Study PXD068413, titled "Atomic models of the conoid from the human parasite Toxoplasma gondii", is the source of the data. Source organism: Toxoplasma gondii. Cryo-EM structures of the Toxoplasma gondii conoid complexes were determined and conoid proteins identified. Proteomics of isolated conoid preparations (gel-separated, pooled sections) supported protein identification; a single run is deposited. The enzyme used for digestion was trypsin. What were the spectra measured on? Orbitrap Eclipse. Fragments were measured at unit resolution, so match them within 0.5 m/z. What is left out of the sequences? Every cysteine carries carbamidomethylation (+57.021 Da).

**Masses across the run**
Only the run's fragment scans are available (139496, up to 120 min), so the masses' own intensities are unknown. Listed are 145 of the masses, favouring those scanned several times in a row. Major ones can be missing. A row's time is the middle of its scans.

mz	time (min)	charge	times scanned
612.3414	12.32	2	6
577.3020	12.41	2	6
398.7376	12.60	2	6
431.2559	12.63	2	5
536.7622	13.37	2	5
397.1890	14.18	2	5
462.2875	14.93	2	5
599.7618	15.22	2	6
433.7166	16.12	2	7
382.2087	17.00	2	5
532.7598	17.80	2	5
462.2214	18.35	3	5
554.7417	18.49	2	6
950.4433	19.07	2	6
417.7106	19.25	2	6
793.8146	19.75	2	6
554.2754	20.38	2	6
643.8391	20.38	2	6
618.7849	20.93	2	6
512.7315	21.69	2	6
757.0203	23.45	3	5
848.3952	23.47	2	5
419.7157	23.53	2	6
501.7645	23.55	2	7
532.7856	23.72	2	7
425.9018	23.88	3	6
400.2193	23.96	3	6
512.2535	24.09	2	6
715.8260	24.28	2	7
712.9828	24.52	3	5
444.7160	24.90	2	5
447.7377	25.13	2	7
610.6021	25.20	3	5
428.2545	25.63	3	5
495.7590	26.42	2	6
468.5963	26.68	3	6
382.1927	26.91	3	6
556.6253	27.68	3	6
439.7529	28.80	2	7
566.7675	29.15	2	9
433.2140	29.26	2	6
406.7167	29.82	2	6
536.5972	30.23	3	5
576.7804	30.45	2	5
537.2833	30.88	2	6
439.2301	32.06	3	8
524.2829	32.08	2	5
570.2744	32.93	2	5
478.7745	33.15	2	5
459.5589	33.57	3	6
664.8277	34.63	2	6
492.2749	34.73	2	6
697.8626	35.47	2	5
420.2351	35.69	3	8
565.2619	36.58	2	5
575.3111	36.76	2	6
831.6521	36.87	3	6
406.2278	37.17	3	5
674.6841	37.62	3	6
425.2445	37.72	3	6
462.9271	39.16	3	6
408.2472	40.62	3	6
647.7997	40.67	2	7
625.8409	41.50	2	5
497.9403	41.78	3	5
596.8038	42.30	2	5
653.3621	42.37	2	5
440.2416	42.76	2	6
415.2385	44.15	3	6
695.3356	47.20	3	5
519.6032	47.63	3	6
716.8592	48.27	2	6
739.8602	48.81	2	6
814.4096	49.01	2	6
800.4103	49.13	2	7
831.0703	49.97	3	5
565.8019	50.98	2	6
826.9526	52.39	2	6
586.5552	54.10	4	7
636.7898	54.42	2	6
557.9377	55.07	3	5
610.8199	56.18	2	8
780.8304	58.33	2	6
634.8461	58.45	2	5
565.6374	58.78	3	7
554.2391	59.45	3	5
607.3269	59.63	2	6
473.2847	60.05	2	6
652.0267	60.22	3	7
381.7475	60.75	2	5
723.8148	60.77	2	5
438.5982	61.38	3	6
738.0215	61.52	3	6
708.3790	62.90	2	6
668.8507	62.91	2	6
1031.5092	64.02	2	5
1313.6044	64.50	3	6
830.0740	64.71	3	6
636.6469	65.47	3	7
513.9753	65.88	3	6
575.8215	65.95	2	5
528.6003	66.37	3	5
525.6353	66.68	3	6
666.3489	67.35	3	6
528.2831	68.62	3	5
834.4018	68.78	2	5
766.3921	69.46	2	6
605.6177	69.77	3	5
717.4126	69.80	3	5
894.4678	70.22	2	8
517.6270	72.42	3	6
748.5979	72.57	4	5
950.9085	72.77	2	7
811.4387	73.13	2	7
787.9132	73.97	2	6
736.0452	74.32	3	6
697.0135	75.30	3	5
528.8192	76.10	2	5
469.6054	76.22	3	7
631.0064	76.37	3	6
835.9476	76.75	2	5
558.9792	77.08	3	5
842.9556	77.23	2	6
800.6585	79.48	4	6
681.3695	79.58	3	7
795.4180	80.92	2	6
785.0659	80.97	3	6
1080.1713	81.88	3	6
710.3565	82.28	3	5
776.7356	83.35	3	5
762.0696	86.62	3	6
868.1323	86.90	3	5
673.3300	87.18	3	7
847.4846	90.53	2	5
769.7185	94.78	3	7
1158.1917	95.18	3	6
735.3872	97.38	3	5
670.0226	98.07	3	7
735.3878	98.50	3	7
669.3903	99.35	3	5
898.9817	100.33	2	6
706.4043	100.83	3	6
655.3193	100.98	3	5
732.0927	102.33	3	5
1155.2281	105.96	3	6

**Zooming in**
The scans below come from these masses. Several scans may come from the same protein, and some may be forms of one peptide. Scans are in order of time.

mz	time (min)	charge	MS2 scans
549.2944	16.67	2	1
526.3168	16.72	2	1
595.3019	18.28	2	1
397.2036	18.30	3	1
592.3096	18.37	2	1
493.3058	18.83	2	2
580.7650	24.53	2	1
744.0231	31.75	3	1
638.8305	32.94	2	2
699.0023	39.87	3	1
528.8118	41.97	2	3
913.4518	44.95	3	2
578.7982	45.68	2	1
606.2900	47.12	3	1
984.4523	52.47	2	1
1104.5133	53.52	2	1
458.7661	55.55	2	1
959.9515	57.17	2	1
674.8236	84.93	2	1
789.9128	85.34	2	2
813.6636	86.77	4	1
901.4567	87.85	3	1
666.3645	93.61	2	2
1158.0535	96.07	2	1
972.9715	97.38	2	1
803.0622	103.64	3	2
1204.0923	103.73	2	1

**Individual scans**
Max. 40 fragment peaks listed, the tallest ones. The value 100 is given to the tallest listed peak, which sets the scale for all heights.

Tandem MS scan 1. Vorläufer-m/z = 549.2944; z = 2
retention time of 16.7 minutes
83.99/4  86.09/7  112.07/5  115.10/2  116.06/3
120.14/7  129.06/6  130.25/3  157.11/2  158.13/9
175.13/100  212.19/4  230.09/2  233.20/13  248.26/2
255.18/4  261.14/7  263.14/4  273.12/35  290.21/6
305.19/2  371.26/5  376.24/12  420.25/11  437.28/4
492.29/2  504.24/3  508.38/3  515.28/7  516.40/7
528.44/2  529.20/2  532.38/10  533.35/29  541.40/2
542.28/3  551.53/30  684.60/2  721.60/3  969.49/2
Top hit: no reliable match

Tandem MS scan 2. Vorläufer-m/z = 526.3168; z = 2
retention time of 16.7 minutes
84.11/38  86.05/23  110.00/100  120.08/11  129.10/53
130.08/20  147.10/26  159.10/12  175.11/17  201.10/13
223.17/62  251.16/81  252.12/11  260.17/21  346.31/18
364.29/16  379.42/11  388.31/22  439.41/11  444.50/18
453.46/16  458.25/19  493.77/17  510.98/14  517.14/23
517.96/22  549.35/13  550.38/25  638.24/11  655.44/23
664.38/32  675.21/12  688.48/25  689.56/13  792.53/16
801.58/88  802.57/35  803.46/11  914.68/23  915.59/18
Top hit: HLINADKLK
How sure: almost certain
Identified fragments:
86.05	imm(L/I)
129.10	y1-H2O
147.10	y1
223.17	a2
251.16	b2
260.17	y2
346.31	b3-H2O
364.29	b3
388.31	y3
453.46	b8++
517.14	parent-H2O++
549.35	b5
664.38	b6
688.48	y6
689.56	y6 13C
792.53	b7
801.58	y7
802.57	y7 13C
914.68	y8

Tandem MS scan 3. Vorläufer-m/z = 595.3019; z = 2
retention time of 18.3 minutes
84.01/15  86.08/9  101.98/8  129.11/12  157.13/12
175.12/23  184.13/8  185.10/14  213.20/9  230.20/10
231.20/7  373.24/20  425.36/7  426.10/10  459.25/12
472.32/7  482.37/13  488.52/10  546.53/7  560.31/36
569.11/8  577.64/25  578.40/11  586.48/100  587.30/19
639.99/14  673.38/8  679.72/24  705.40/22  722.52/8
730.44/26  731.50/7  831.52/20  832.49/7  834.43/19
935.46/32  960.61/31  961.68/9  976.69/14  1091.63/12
Top hit: QTETGITHFR
How sure: almost certain
Identified fragments:
86.08	imm(L/I)
157.13	y1-H2O
175.12	y1
213.20	b2-NH3
230.20	b2
459.25	y3
560.31	y4
586.48	parent-H2O++
673.38	y5
730.44	y6
831.52	y7
832.49	y7 13C
960.61	y8
961.68	y8 13C

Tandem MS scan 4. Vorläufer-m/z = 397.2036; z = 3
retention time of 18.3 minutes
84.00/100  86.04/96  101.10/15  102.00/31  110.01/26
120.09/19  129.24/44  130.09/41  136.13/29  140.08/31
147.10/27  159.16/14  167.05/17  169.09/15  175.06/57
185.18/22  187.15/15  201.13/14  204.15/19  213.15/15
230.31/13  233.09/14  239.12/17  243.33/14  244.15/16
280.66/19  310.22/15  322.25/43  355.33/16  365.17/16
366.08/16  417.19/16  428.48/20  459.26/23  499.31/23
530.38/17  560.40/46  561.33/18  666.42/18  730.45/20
The same neutral mass as scan 3, at another charge and at about the same time. The peaks in common include that scan's y1, y3, y4 and y6.
Top hit: QTETGITHFR
How sure: almost certain
Identified fragments:
86.04	imm(L/I)
101.10	a1
110.01	imm(H)
120.09	imm(F)
175.06	y1
213.15	b2-NH3
230.31	y3++ or b2
280.66	y4++
322.25	y2
366.08	y6++ or b7++
459.26	y3
499.31	b9-H2O++ or b5-H2O
560.40	y4
561.33	y4 13C
730.45	y6

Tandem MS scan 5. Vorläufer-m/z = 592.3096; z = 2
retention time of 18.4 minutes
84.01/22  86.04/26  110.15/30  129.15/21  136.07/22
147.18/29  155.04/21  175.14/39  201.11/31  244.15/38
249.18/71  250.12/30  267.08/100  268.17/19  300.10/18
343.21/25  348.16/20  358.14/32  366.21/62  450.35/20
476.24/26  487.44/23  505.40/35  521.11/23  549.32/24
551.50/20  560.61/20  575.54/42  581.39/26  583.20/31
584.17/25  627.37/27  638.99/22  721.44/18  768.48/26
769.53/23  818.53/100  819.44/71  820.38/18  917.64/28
Top hit: EHVPTNYPVK
How sure: almost certain
Identified fragments:
110.15	imm(H)
129.15	y1-H2O
136.07	imm(Y)
147.18	y1
249.18	b2-H2O
267.08	b2
343.21	y3
348.16	b3-H2O
366.21	b3
583.20	parent-H2O++
721.44	y6
818.53	y7
917.64	y8

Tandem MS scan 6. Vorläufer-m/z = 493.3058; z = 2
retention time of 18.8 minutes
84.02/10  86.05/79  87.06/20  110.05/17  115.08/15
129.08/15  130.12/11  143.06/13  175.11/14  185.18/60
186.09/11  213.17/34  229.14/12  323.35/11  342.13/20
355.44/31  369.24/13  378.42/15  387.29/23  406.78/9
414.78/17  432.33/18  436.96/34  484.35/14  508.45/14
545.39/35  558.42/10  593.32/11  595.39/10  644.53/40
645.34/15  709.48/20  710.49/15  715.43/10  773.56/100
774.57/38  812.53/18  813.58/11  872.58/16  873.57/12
Top hit: unassigned

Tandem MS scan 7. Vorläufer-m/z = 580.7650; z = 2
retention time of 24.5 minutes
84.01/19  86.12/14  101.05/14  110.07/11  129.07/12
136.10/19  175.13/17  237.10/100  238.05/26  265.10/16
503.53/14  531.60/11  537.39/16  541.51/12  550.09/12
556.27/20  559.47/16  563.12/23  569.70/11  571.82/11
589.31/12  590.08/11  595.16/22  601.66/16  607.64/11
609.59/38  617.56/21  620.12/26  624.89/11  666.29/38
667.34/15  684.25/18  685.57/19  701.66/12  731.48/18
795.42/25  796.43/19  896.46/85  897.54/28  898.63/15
Top hit: TYTEEFSQR
How sure: almost certain
Identified fragments:
136.10	imm(Y)
175.13	y1
237.10	a2
265.10	b2
537.39	y4
571.82	parent-H2O++
666.29	y5
667.34	y5 13C
795.42	y6
896.46	y7
897.54	y7 13C

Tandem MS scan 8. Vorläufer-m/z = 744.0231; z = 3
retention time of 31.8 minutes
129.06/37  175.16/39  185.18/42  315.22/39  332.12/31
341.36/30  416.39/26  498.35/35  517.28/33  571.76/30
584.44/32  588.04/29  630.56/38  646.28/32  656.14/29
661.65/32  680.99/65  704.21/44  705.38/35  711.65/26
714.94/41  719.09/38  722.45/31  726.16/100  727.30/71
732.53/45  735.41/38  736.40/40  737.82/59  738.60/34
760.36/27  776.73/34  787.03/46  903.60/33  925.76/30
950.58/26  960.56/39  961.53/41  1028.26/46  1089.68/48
Top hit: KPAEASPPFSEEGGAEETTPAK
How sure: almost certain
Identified fragments:
315.22	y3
341.36	b7++
416.39	y4
517.28	y5
571.76	b11++
584.44	b6
646.28	y6
760.36	b8-H2O
903.60	y9
960.56	y10
1089.68	y11

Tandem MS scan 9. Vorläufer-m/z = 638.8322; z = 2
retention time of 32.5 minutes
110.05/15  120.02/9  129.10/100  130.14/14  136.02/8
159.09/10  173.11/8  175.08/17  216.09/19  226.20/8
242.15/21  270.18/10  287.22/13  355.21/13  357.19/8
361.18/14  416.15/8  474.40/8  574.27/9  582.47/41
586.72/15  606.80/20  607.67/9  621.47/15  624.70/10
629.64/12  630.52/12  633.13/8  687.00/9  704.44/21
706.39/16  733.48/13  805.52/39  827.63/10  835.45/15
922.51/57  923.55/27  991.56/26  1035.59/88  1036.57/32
Top hit: LKLSEEELCR
How sure: almost certain
Identified fragments:
175.08	y1
242.15	b2
355.21	b3
582.47	y9++
706.39	y5
835.45	y6
922.51	y7
923.55	y7 13C
1035.59	y8
1036.57	y8 13C

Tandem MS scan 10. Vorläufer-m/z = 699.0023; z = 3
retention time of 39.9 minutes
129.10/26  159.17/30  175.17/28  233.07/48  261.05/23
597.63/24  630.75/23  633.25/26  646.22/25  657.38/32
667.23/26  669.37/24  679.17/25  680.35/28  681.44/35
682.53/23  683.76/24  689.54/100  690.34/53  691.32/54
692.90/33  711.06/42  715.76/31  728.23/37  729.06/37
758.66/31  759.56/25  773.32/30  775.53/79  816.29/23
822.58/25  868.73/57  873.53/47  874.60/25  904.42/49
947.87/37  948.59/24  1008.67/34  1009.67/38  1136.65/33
Top hit: NSSASVEGCCAVDGSVVLRK
How sure: highly likely
Identified fragments:
129.10	y1-H2O
261.05	a3
669.37	b13++
692.90	parent-H2O+++
711.06	y13++
758.66	y7
775.53	y14++
816.29	y15-H2O++ or y15-NH3++
868.73	y16++
873.53	y8
874.60	y8 13C
904.42	y17++
947.87	y18++

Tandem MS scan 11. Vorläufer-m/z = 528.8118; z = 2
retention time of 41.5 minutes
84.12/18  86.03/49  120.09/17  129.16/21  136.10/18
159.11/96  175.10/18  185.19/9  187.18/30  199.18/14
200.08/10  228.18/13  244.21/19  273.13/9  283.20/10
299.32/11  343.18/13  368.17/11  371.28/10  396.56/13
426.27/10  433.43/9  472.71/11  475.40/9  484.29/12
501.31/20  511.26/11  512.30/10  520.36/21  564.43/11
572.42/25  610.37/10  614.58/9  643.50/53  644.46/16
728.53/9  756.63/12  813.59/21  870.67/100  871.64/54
Top hit: SVGGLAAQVVR
How sure: almost certain
Identified fragments:
86.03	imm(L/I)
159.11	a2
175.10	y1
187.18	b2
244.21	b3
283.20	b4-H2O
501.31	y4
572.42	y5
643.50	y6
644.46	y6 13C
756.63	y7
813.59	y8
870.67	y9
871.64	y9 13C

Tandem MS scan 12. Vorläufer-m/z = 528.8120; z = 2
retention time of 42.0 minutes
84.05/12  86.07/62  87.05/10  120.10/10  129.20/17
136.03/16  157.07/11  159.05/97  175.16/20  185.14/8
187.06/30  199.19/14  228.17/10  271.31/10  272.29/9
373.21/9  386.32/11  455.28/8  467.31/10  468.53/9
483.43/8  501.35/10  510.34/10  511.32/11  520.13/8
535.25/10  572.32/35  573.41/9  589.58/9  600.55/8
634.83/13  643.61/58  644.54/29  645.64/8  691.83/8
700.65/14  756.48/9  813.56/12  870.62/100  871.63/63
The same precursor as scan 11. Recurring here: scan 11's b2, y1, y4, y5, y6, y7, y8 and y9.
Top hit: SVGGLAAQVVR
How sure: almost certain
Identified fragments:
86.07	imm(L/I)
157.07	y1-H2O
159.05	a2
175.16	y1
187.06	b2
373.21	y3
386.32	a5
467.31	b6-H2O
483.43	y4-H2O
501.35	y4
520.13	parent-H2O++
572.32	y5
573.41	y5 13C
643.61	y6
644.54	y6 13C
756.48	y7
813.56	y8
870.62	y9
871.63	y9 13C

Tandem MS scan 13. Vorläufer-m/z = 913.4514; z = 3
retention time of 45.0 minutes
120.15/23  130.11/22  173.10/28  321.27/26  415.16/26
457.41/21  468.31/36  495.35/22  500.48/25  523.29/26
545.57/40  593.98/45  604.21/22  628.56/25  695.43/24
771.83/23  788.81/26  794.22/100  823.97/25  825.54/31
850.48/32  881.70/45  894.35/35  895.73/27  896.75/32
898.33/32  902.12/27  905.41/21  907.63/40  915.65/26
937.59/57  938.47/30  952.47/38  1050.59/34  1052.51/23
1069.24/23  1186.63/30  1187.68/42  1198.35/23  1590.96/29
Top hit: TVNAHGDEIIVSTQSPHEQQVFSSK
How sure: highly likely
Identified fragments:
120.15	imm(F)
130.11	y1-NH3
173.10	a2
321.27	y3
468.31	y4
495.35	a5
523.29	b5
545.57	y9++
593.98	y10++
695.43	y6
825.54	b16++
894.35	b17++
907.63	parent-H2O+++
937.59	b9
938.47	b9 13C
952.47	y8
1050.59	b10
1186.63	y10

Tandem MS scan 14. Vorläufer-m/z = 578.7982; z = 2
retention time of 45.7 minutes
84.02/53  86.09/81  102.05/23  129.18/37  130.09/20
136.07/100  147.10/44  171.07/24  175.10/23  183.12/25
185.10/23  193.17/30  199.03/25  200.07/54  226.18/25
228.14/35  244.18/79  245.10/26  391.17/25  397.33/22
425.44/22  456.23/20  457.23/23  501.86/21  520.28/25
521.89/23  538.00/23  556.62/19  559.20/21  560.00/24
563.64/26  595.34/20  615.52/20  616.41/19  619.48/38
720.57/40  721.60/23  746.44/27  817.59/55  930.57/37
Top hit: ESGYTYVLPK
How sure: almost certain
Identified fragments:
86.09	imm(L/I)
102.05	a1
129.18	y1-H2O
136.07	imm(Y)
147.10	y1
199.03	b2-H2O
226.18	y2-H2O
244.18	y2
456.23	y4
520.28	b5-H2O
619.48	y5
720.57	y6
721.60	y6 13C

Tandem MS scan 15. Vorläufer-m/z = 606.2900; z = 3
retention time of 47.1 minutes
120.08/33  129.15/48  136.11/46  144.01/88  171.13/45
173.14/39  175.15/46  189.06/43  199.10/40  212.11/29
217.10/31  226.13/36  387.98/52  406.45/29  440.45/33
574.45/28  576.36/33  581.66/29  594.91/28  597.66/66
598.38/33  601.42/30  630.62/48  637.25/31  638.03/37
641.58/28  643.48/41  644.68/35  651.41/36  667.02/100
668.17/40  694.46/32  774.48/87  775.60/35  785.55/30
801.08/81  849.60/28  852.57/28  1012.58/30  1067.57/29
Top hit: DTGPNPQGYLPTHYEK
How sure: highly likely
Identified fragments:
129.15	y1-H2O
136.11	imm(Y)
189.06	a2
199.10	b2-H2O
217.10	b2
576.36	y4
667.02	y11++
774.48	y6
775.60	y6 13C
801.08	y14++

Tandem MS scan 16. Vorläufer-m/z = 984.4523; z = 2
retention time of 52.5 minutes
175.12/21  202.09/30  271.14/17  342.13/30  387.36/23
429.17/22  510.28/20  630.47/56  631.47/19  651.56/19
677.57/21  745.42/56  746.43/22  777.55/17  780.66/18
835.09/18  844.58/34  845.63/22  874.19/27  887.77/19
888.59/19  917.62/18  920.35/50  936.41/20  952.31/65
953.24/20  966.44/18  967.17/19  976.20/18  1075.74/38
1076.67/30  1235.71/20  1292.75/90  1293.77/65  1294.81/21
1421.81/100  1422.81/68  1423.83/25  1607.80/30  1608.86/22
Top hit: NSSASVEGCCAVDGSVVLR picked at isotope +1
How sure: almost certain
Identified fragments:
175.12	y1
202.09	b2
271.14	b3-H2O
342.13	b4-H2O
387.36	y3
429.17	b5-H2O
630.47	y6
631.47	y6 13C
745.42	y7
746.43	y7 13C
844.58	y8
845.63	y8 13C
1075.74	y10
1076.67	y10 13C
1235.71	y11
1292.75	y12
1293.77	y12 13C
1421.81	y13
1422.81	y13 13C
1607.80	y15
1608.86	y15 13C

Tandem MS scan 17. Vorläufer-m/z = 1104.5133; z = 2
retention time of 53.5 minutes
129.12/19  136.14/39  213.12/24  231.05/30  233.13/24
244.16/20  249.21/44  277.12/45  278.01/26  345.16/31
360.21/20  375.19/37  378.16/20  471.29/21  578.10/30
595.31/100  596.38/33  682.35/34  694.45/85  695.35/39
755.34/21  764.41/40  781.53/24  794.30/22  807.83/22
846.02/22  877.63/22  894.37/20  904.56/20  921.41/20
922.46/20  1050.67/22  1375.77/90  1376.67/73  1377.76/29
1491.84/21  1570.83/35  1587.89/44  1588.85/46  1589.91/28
Top hit: YLTENPDPNNENIVGYNNK
How sure: almost certain
Identified fragments:
129.12	y1-H2O
244.16	y2-NH3
249.21	a2
277.12	b2
360.21	b3-H2O
375.19	y3
378.16	b3
595.31	y5
596.38	y5 13C
694.45	y6
695.35	y6 13C
794.30	y14++
904.56	y8-NH3
921.41	y8
1050.67	y9
1375.77	y12
1376.67	y12 13C
1587.89	y14
1588.85	y14 13C

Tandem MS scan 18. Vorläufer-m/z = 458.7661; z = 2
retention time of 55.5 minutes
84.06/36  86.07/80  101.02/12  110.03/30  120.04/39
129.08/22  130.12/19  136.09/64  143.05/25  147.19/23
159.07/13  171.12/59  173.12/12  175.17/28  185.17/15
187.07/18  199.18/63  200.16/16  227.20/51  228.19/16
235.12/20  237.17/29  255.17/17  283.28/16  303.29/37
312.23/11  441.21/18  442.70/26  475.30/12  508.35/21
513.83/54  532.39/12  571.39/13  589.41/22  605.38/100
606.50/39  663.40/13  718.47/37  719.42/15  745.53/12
Top hit: VVLPFADR
How sure: more likely than not
Identified fragments:
86.07	imm(L/I)
120.04	imm(F)
171.12	a2
175.17	y1
199.18	b2
303.29	y5++
312.23	b3
508.35	y4
605.38	y5
606.50	y5 13C
718.47	y6
719.42	y6 13C

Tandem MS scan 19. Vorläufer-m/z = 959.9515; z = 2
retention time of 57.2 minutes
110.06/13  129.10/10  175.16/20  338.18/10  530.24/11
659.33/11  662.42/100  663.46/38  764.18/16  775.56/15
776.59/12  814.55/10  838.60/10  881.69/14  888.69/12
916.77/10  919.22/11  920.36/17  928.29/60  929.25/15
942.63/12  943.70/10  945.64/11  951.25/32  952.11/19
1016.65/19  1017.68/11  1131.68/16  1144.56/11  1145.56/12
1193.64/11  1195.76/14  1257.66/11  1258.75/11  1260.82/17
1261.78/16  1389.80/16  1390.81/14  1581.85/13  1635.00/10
Top hit: SGM[Oxidation]THEEDQLIPNLYR
How sure: almost certain
Identified fragments:
110.06	imm(H)
175.16	y1
338.18	y2
530.24	b5
659.33	b6
662.42	y5
663.46	y5 13C
764.18	y12++
775.56	y6
814.55	y13++
888.69	y7
916.77	y15++
951.25	parent-H2O++
1016.65	y8
1017.68	y8 13C
1131.68	y9
1144.56	b10
1257.66	b11
1258.75	b11 13C
1260.82	y10
1261.78	y10 13C
1389.80	y11
1390.81	y11 13C
1581.85	b14

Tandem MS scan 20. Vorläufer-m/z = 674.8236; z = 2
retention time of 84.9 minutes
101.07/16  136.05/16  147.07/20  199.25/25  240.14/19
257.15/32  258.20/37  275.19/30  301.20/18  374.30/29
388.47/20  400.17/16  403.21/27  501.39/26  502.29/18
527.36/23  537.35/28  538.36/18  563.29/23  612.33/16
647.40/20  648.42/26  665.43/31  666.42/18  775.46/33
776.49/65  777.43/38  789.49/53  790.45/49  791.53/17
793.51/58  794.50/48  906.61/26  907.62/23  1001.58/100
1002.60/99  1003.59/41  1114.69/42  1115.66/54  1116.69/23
Top hit: not identified

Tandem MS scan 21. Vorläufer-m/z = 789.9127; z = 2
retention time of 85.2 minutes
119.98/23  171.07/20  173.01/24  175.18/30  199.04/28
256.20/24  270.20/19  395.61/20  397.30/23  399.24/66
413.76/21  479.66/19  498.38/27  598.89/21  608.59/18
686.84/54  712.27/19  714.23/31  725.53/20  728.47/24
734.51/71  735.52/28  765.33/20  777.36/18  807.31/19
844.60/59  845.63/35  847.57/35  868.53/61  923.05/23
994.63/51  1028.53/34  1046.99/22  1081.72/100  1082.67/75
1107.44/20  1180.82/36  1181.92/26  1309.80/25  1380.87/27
Top hit: TPAEVSFLPFSVER
How sure: almost certain
Identified fragments:
171.07	a2
175.18	y1
270.20	b3
399.24	b4
498.38	b5
734.51	y6
735.52	y6 13C
847.57	y7
994.63	y8
1081.72	y9
1082.67	y9 13C
1180.82	y10
1181.92	y10 13C
1309.80	y11
1380.87	y12

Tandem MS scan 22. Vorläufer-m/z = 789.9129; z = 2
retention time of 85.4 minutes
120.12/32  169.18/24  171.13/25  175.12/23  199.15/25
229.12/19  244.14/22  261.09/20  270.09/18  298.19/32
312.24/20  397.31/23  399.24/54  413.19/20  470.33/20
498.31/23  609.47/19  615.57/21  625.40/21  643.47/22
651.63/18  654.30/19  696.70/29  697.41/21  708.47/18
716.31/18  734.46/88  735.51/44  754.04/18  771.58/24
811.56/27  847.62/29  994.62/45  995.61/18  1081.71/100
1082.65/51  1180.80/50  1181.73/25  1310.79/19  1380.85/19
Same precursor as scan 21 and at about the same time. The peaks in common include that scan's b5, y1, y6, y7, y8, y9, y10 and y12.
Top hit: TPAEVSFLPFSVER
How sure: almost certain
Identified fragments:
120.12	imm(F)
171.13	a2
175.12	y1
199.15	b2
270.09	b3
399.24	b4
470.33	a5
498.31	b5
734.46	y6
735.51	y6 13C
847.62	y7
994.62	y8
995.61	y8 13C
1081.71	y9
1082.65	y9 13C
1180.80	y10
1181.73	y10 13C
1380.85	y12

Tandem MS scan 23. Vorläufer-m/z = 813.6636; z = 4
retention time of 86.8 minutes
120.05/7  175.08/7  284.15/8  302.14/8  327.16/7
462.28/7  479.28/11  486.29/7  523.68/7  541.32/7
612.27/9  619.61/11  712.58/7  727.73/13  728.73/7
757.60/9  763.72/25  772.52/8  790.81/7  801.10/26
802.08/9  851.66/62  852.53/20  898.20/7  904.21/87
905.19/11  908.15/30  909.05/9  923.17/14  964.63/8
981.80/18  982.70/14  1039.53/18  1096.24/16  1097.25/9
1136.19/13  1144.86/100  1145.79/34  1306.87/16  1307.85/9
Top hit: ATELAGPPNLPNDFLTFTDVETETRHPIR
How sure: highly likely
Identified fragments:
120.05	imm(F)
175.08	y1
284.15	b3-H2O
302.14	b3
486.29	b5
612.27	a7
619.61	y10++
727.73	y12++
757.60	y19-H2O+++
763.72	y19+++
801.10	y13++ or y20+++
851.66	y14++
904.21	y23+++
908.15	y15++
923.17	y24+++
964.63	b10
981.80	y16++
1096.24	y18++
1144.86	y19++
1306.87	y22++

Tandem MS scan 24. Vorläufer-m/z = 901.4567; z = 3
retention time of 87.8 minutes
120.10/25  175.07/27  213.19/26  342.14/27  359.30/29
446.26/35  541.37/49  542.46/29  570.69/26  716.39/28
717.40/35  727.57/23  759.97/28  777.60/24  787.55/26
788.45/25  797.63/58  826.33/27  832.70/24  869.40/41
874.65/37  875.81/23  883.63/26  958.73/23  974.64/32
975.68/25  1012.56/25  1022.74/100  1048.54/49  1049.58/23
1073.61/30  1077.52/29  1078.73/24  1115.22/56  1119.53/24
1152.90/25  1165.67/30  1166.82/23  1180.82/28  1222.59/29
Top hit: ETELPSPASILSSSALASSSAAQASPSR
How sure: highly likely
Identified fragments:
175.07	y1
213.19	b2-H2O
342.14	b3-H2O or y3-NH3
359.30	y3
446.26	y4
716.39	y7
787.55	y8
874.65	y9
875.81	y9 13C
958.73	b20++
1048.54	y11
1049.58	y11 13C
1119.53	y12

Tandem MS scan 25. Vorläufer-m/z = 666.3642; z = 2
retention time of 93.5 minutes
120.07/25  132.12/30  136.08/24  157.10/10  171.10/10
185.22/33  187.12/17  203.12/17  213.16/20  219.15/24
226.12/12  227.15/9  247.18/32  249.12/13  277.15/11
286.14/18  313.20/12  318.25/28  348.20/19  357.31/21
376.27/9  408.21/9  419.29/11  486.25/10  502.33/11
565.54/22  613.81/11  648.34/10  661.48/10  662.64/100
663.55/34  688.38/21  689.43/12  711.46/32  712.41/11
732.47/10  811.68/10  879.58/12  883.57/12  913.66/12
Top hit: VFATPQSLGLDAI
How sure: almost certain
Identified fragments:
120.07	imm(F)
132.12	y1
185.22	y2-H2O
203.12	y2
219.15	a2
247.18	b2
318.25	y3 or b3
419.29	b4
688.38	y7
689.43	y7 13C
883.57	b9-H2O
913.66	y9

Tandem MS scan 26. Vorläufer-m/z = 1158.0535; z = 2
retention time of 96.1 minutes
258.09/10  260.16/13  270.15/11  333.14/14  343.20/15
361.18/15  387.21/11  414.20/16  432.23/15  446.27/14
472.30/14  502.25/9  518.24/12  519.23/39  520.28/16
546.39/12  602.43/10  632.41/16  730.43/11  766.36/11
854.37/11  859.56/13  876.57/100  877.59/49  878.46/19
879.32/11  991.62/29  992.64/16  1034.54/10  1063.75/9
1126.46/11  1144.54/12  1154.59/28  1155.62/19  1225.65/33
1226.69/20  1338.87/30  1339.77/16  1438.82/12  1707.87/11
Top hit: VCTALGM[Oxidation]EVLAYDPFINEEK
How sure: almost certain
Identified fragments:
260.16	b2
333.14	a3
343.20	b3-H2O
361.18	b3
387.21	y3-H2O
414.20	b4-H2O
432.23	b4
502.25	y4-NH3
519.23	y4
520.28	y4 13C
602.43	b6
632.41	y5
859.56	y7-NH3
876.57	y7
877.59	y7 13C
878.46	b8
879.32	b8 13C
991.62	y8
992.64	y8 13C
1154.59	y9
1155.62	y9 13C
1225.65	y10
1226.69	y10 13C
1338.87	y11
1339.77	y11 13C

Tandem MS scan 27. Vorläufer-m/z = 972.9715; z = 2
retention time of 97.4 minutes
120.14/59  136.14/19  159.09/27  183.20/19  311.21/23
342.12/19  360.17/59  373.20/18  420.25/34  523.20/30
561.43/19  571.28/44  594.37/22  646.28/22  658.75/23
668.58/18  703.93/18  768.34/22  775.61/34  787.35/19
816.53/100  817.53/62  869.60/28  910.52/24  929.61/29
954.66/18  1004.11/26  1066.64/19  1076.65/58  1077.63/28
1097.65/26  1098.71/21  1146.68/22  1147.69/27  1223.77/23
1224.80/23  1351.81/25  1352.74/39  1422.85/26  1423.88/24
Top hit: DPFYAGAFFIPASEADVK
How sure: highly likely
Identified fragments:
120.14	imm(F)
136.14	imm(Y)
342.12	b3-H2O
360.17	b3
523.20	b4
561.43	y5
594.37	b5
816.53	y8
817.53	y8 13C
869.60	b8
929.61	y9
1076.65	y10
1077.63	y10 13C
1223.77	y11
1351.81	y13
1422.85	y14
1423.88	y14 13C

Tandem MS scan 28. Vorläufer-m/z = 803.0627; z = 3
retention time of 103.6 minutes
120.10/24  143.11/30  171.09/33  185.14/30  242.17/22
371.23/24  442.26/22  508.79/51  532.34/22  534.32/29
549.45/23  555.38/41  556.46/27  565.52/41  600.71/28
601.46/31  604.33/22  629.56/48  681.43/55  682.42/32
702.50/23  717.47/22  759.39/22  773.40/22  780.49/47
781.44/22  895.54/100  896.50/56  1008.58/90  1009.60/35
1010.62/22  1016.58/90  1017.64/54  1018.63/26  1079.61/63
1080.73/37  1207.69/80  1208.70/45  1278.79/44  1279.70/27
Top hit: AVAEALM[Oxidation]ANELAGAALDVFEEEK
How sure: almost certain
Identified fragments:
120.10	imm(F)
143.11	a2
171.09	b2
242.17	b3
371.23	b4
442.26	b5
534.32	y4
555.38	b6
565.52	b11++
600.71	b12++
604.33	y11++
629.56	b13++
681.43	y5
682.42	y5 13C
702.50	b7
773.40	b8
780.49	y6
781.44	y6 13C
895.54	y7
896.50	y7 13C
1008.58	y8
1009.60	y8 13C
1016.58	b10
1017.64	b10 13C
1079.61	y9
1080.73	y9 13C
1207.69	y11
1208.70	y11 13C
1278.79	y12
1279.70	y12 13C

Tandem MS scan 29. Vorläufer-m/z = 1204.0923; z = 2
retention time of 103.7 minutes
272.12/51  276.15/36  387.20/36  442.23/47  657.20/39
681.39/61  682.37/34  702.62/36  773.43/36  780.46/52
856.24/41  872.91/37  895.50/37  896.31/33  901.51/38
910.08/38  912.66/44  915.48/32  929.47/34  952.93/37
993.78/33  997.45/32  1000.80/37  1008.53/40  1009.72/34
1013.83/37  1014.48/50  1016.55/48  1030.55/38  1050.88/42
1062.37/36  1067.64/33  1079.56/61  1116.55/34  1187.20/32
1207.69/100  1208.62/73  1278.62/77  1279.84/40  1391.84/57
The same neutral mass as scan 28, in a different charge state and at about the same time. The peaks in common include that scan's b10, y5, y6, y7, y8, y9, y11 and y12.
Top hit: AVAEALM[Oxidation]ANELAGAALDVFEEEK
How sure: almost certain
Identified fragments:
276.15	y2
442.23	b5
681.39	y5
682.37	y5 13C
773.43	b8
780.46	y6
895.50	y7
1008.53	y8
1016.55	b10
1079.56	y9
1207.69	y11
1208.62	y11 13C
1278.62	y12
1391.84	y13

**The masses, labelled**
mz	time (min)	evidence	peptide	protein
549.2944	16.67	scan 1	not assigned	-
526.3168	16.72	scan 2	HLINADKLK	D-3-phosphoglycerate dehydrogenase (A0A125YMY9)
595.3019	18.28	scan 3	QTETGITHFR	PRP8
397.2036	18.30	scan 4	QTETGITHFR	PRP8
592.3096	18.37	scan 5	EHVPTNYPVK	PRP8
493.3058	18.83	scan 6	not assigned	-
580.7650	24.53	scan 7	TYTEEFSQR	PRP8
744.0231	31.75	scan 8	KPAEASPPFSEEGGAEETTPAK	DEP domain-containing protein (S8G1F7)
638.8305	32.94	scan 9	LKLSEEELCR	D-3-phosphoglycerate dehydrogenase (A0A125YMY9)
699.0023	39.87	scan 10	NSSASVEGCCAVDGSVVLRK	D-3-phosphoglycerate dehydrogenase (A0A125YMY9)
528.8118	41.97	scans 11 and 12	SVGGLAAQVVR	50S ribosomal protein L13, putative (A0A125YJY5)
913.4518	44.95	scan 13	TVNAHGDEIIVSTQSPHEQQVFSSK	PRP8
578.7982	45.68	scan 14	ESGYTYVLPK	PRP8
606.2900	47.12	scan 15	DTGPNPQGYLPTHYEK	PRP8
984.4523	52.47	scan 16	NSSASVEGCCAVDGSVVLR picked at isotope +1	D-3-phosphoglycerate dehydrogenase (A0A125YMY9)
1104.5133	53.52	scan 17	YLTENPDPNNENIVGYNNK	PRP8
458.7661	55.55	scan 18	VVLPFADR (uncertain)	DEP domain-containing protein (S8G1F7), if the peptide is right
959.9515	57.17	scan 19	SGM[Oxidation]THEEDQLIPNLYR	PRP8
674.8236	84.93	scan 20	not assigned	-
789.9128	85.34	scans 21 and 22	TPAEVSFLPFSVER	50S ribosomal protein L13, putative (A0A125YJY5)
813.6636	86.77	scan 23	ATELAGPPNLPNDFLTFTDVETETRHPIR	PRP8
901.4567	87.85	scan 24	ETELPSPASILSSSALASSSAAQASPSR	DEP domain-containing protein (S8G1F7)
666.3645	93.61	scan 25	VFATPQSLGLDAI	D-3-phosphoglycerate dehydrogenase (A0A125YMY9)
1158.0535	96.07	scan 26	VCTALGM[Oxidation]EVLAYDPFINEEK	D-3-phosphoglycerate dehydrogenase (A0A125YMY9)
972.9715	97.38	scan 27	DPFYAGAFFIPASEADVK	DEP domain-containing protein (S8G1F7)
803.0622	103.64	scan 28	AVAEALM[Oxidation]ANELAGAALDVFEEEK	D-3-phosphoglycerate dehydrogenase (A0A125YMY9)
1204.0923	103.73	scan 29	AVAEALM[Oxidation]ANELAGAALDVFEEEK	D-3-phosphoglycerate dehydrogenase (A0A125YMY9)

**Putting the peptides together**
- Scans 2, 9, 10, 16, 25, 26, 28 and 29: 7 peptides of D-3-phosphoglycerate dehydrogenase (TGME49_239820, A0A125YMY9). These scans cover residues 42-51, 171-190, 223-231, 252-274, 438-457 and 592-604 of its 604 residues.
- Scans 3, 4, 5, 7, 13, 14, 15, 17, 19 and 23: 9 peptides of Pre-mRNA processing splicing factor PRP8 (PRP8, A0A125YYU2). These scans cover residues 635-644, 1260-1288, 1315-1333, 1404-1412, 1547-1572, 2248-2272, 2301-2310 and 2445-2460 of its 2538 residues.
- Scans 8, 24 and 27: 3 peptides of DEP domain-containing protein (TGME49_277790, S8G1F7). These scans cover residues 354-375, 568-585 and 980-1007 of its 1425 residues. Scan 18 may belong here too.
- Scans 11, 12, 21 and 22: 2 peptides of 50S ribosomal protein L13, putative (TGME49_225240, A0A125YJY5). These scans cover residues 77-87 and 198-211 of its 231 residues.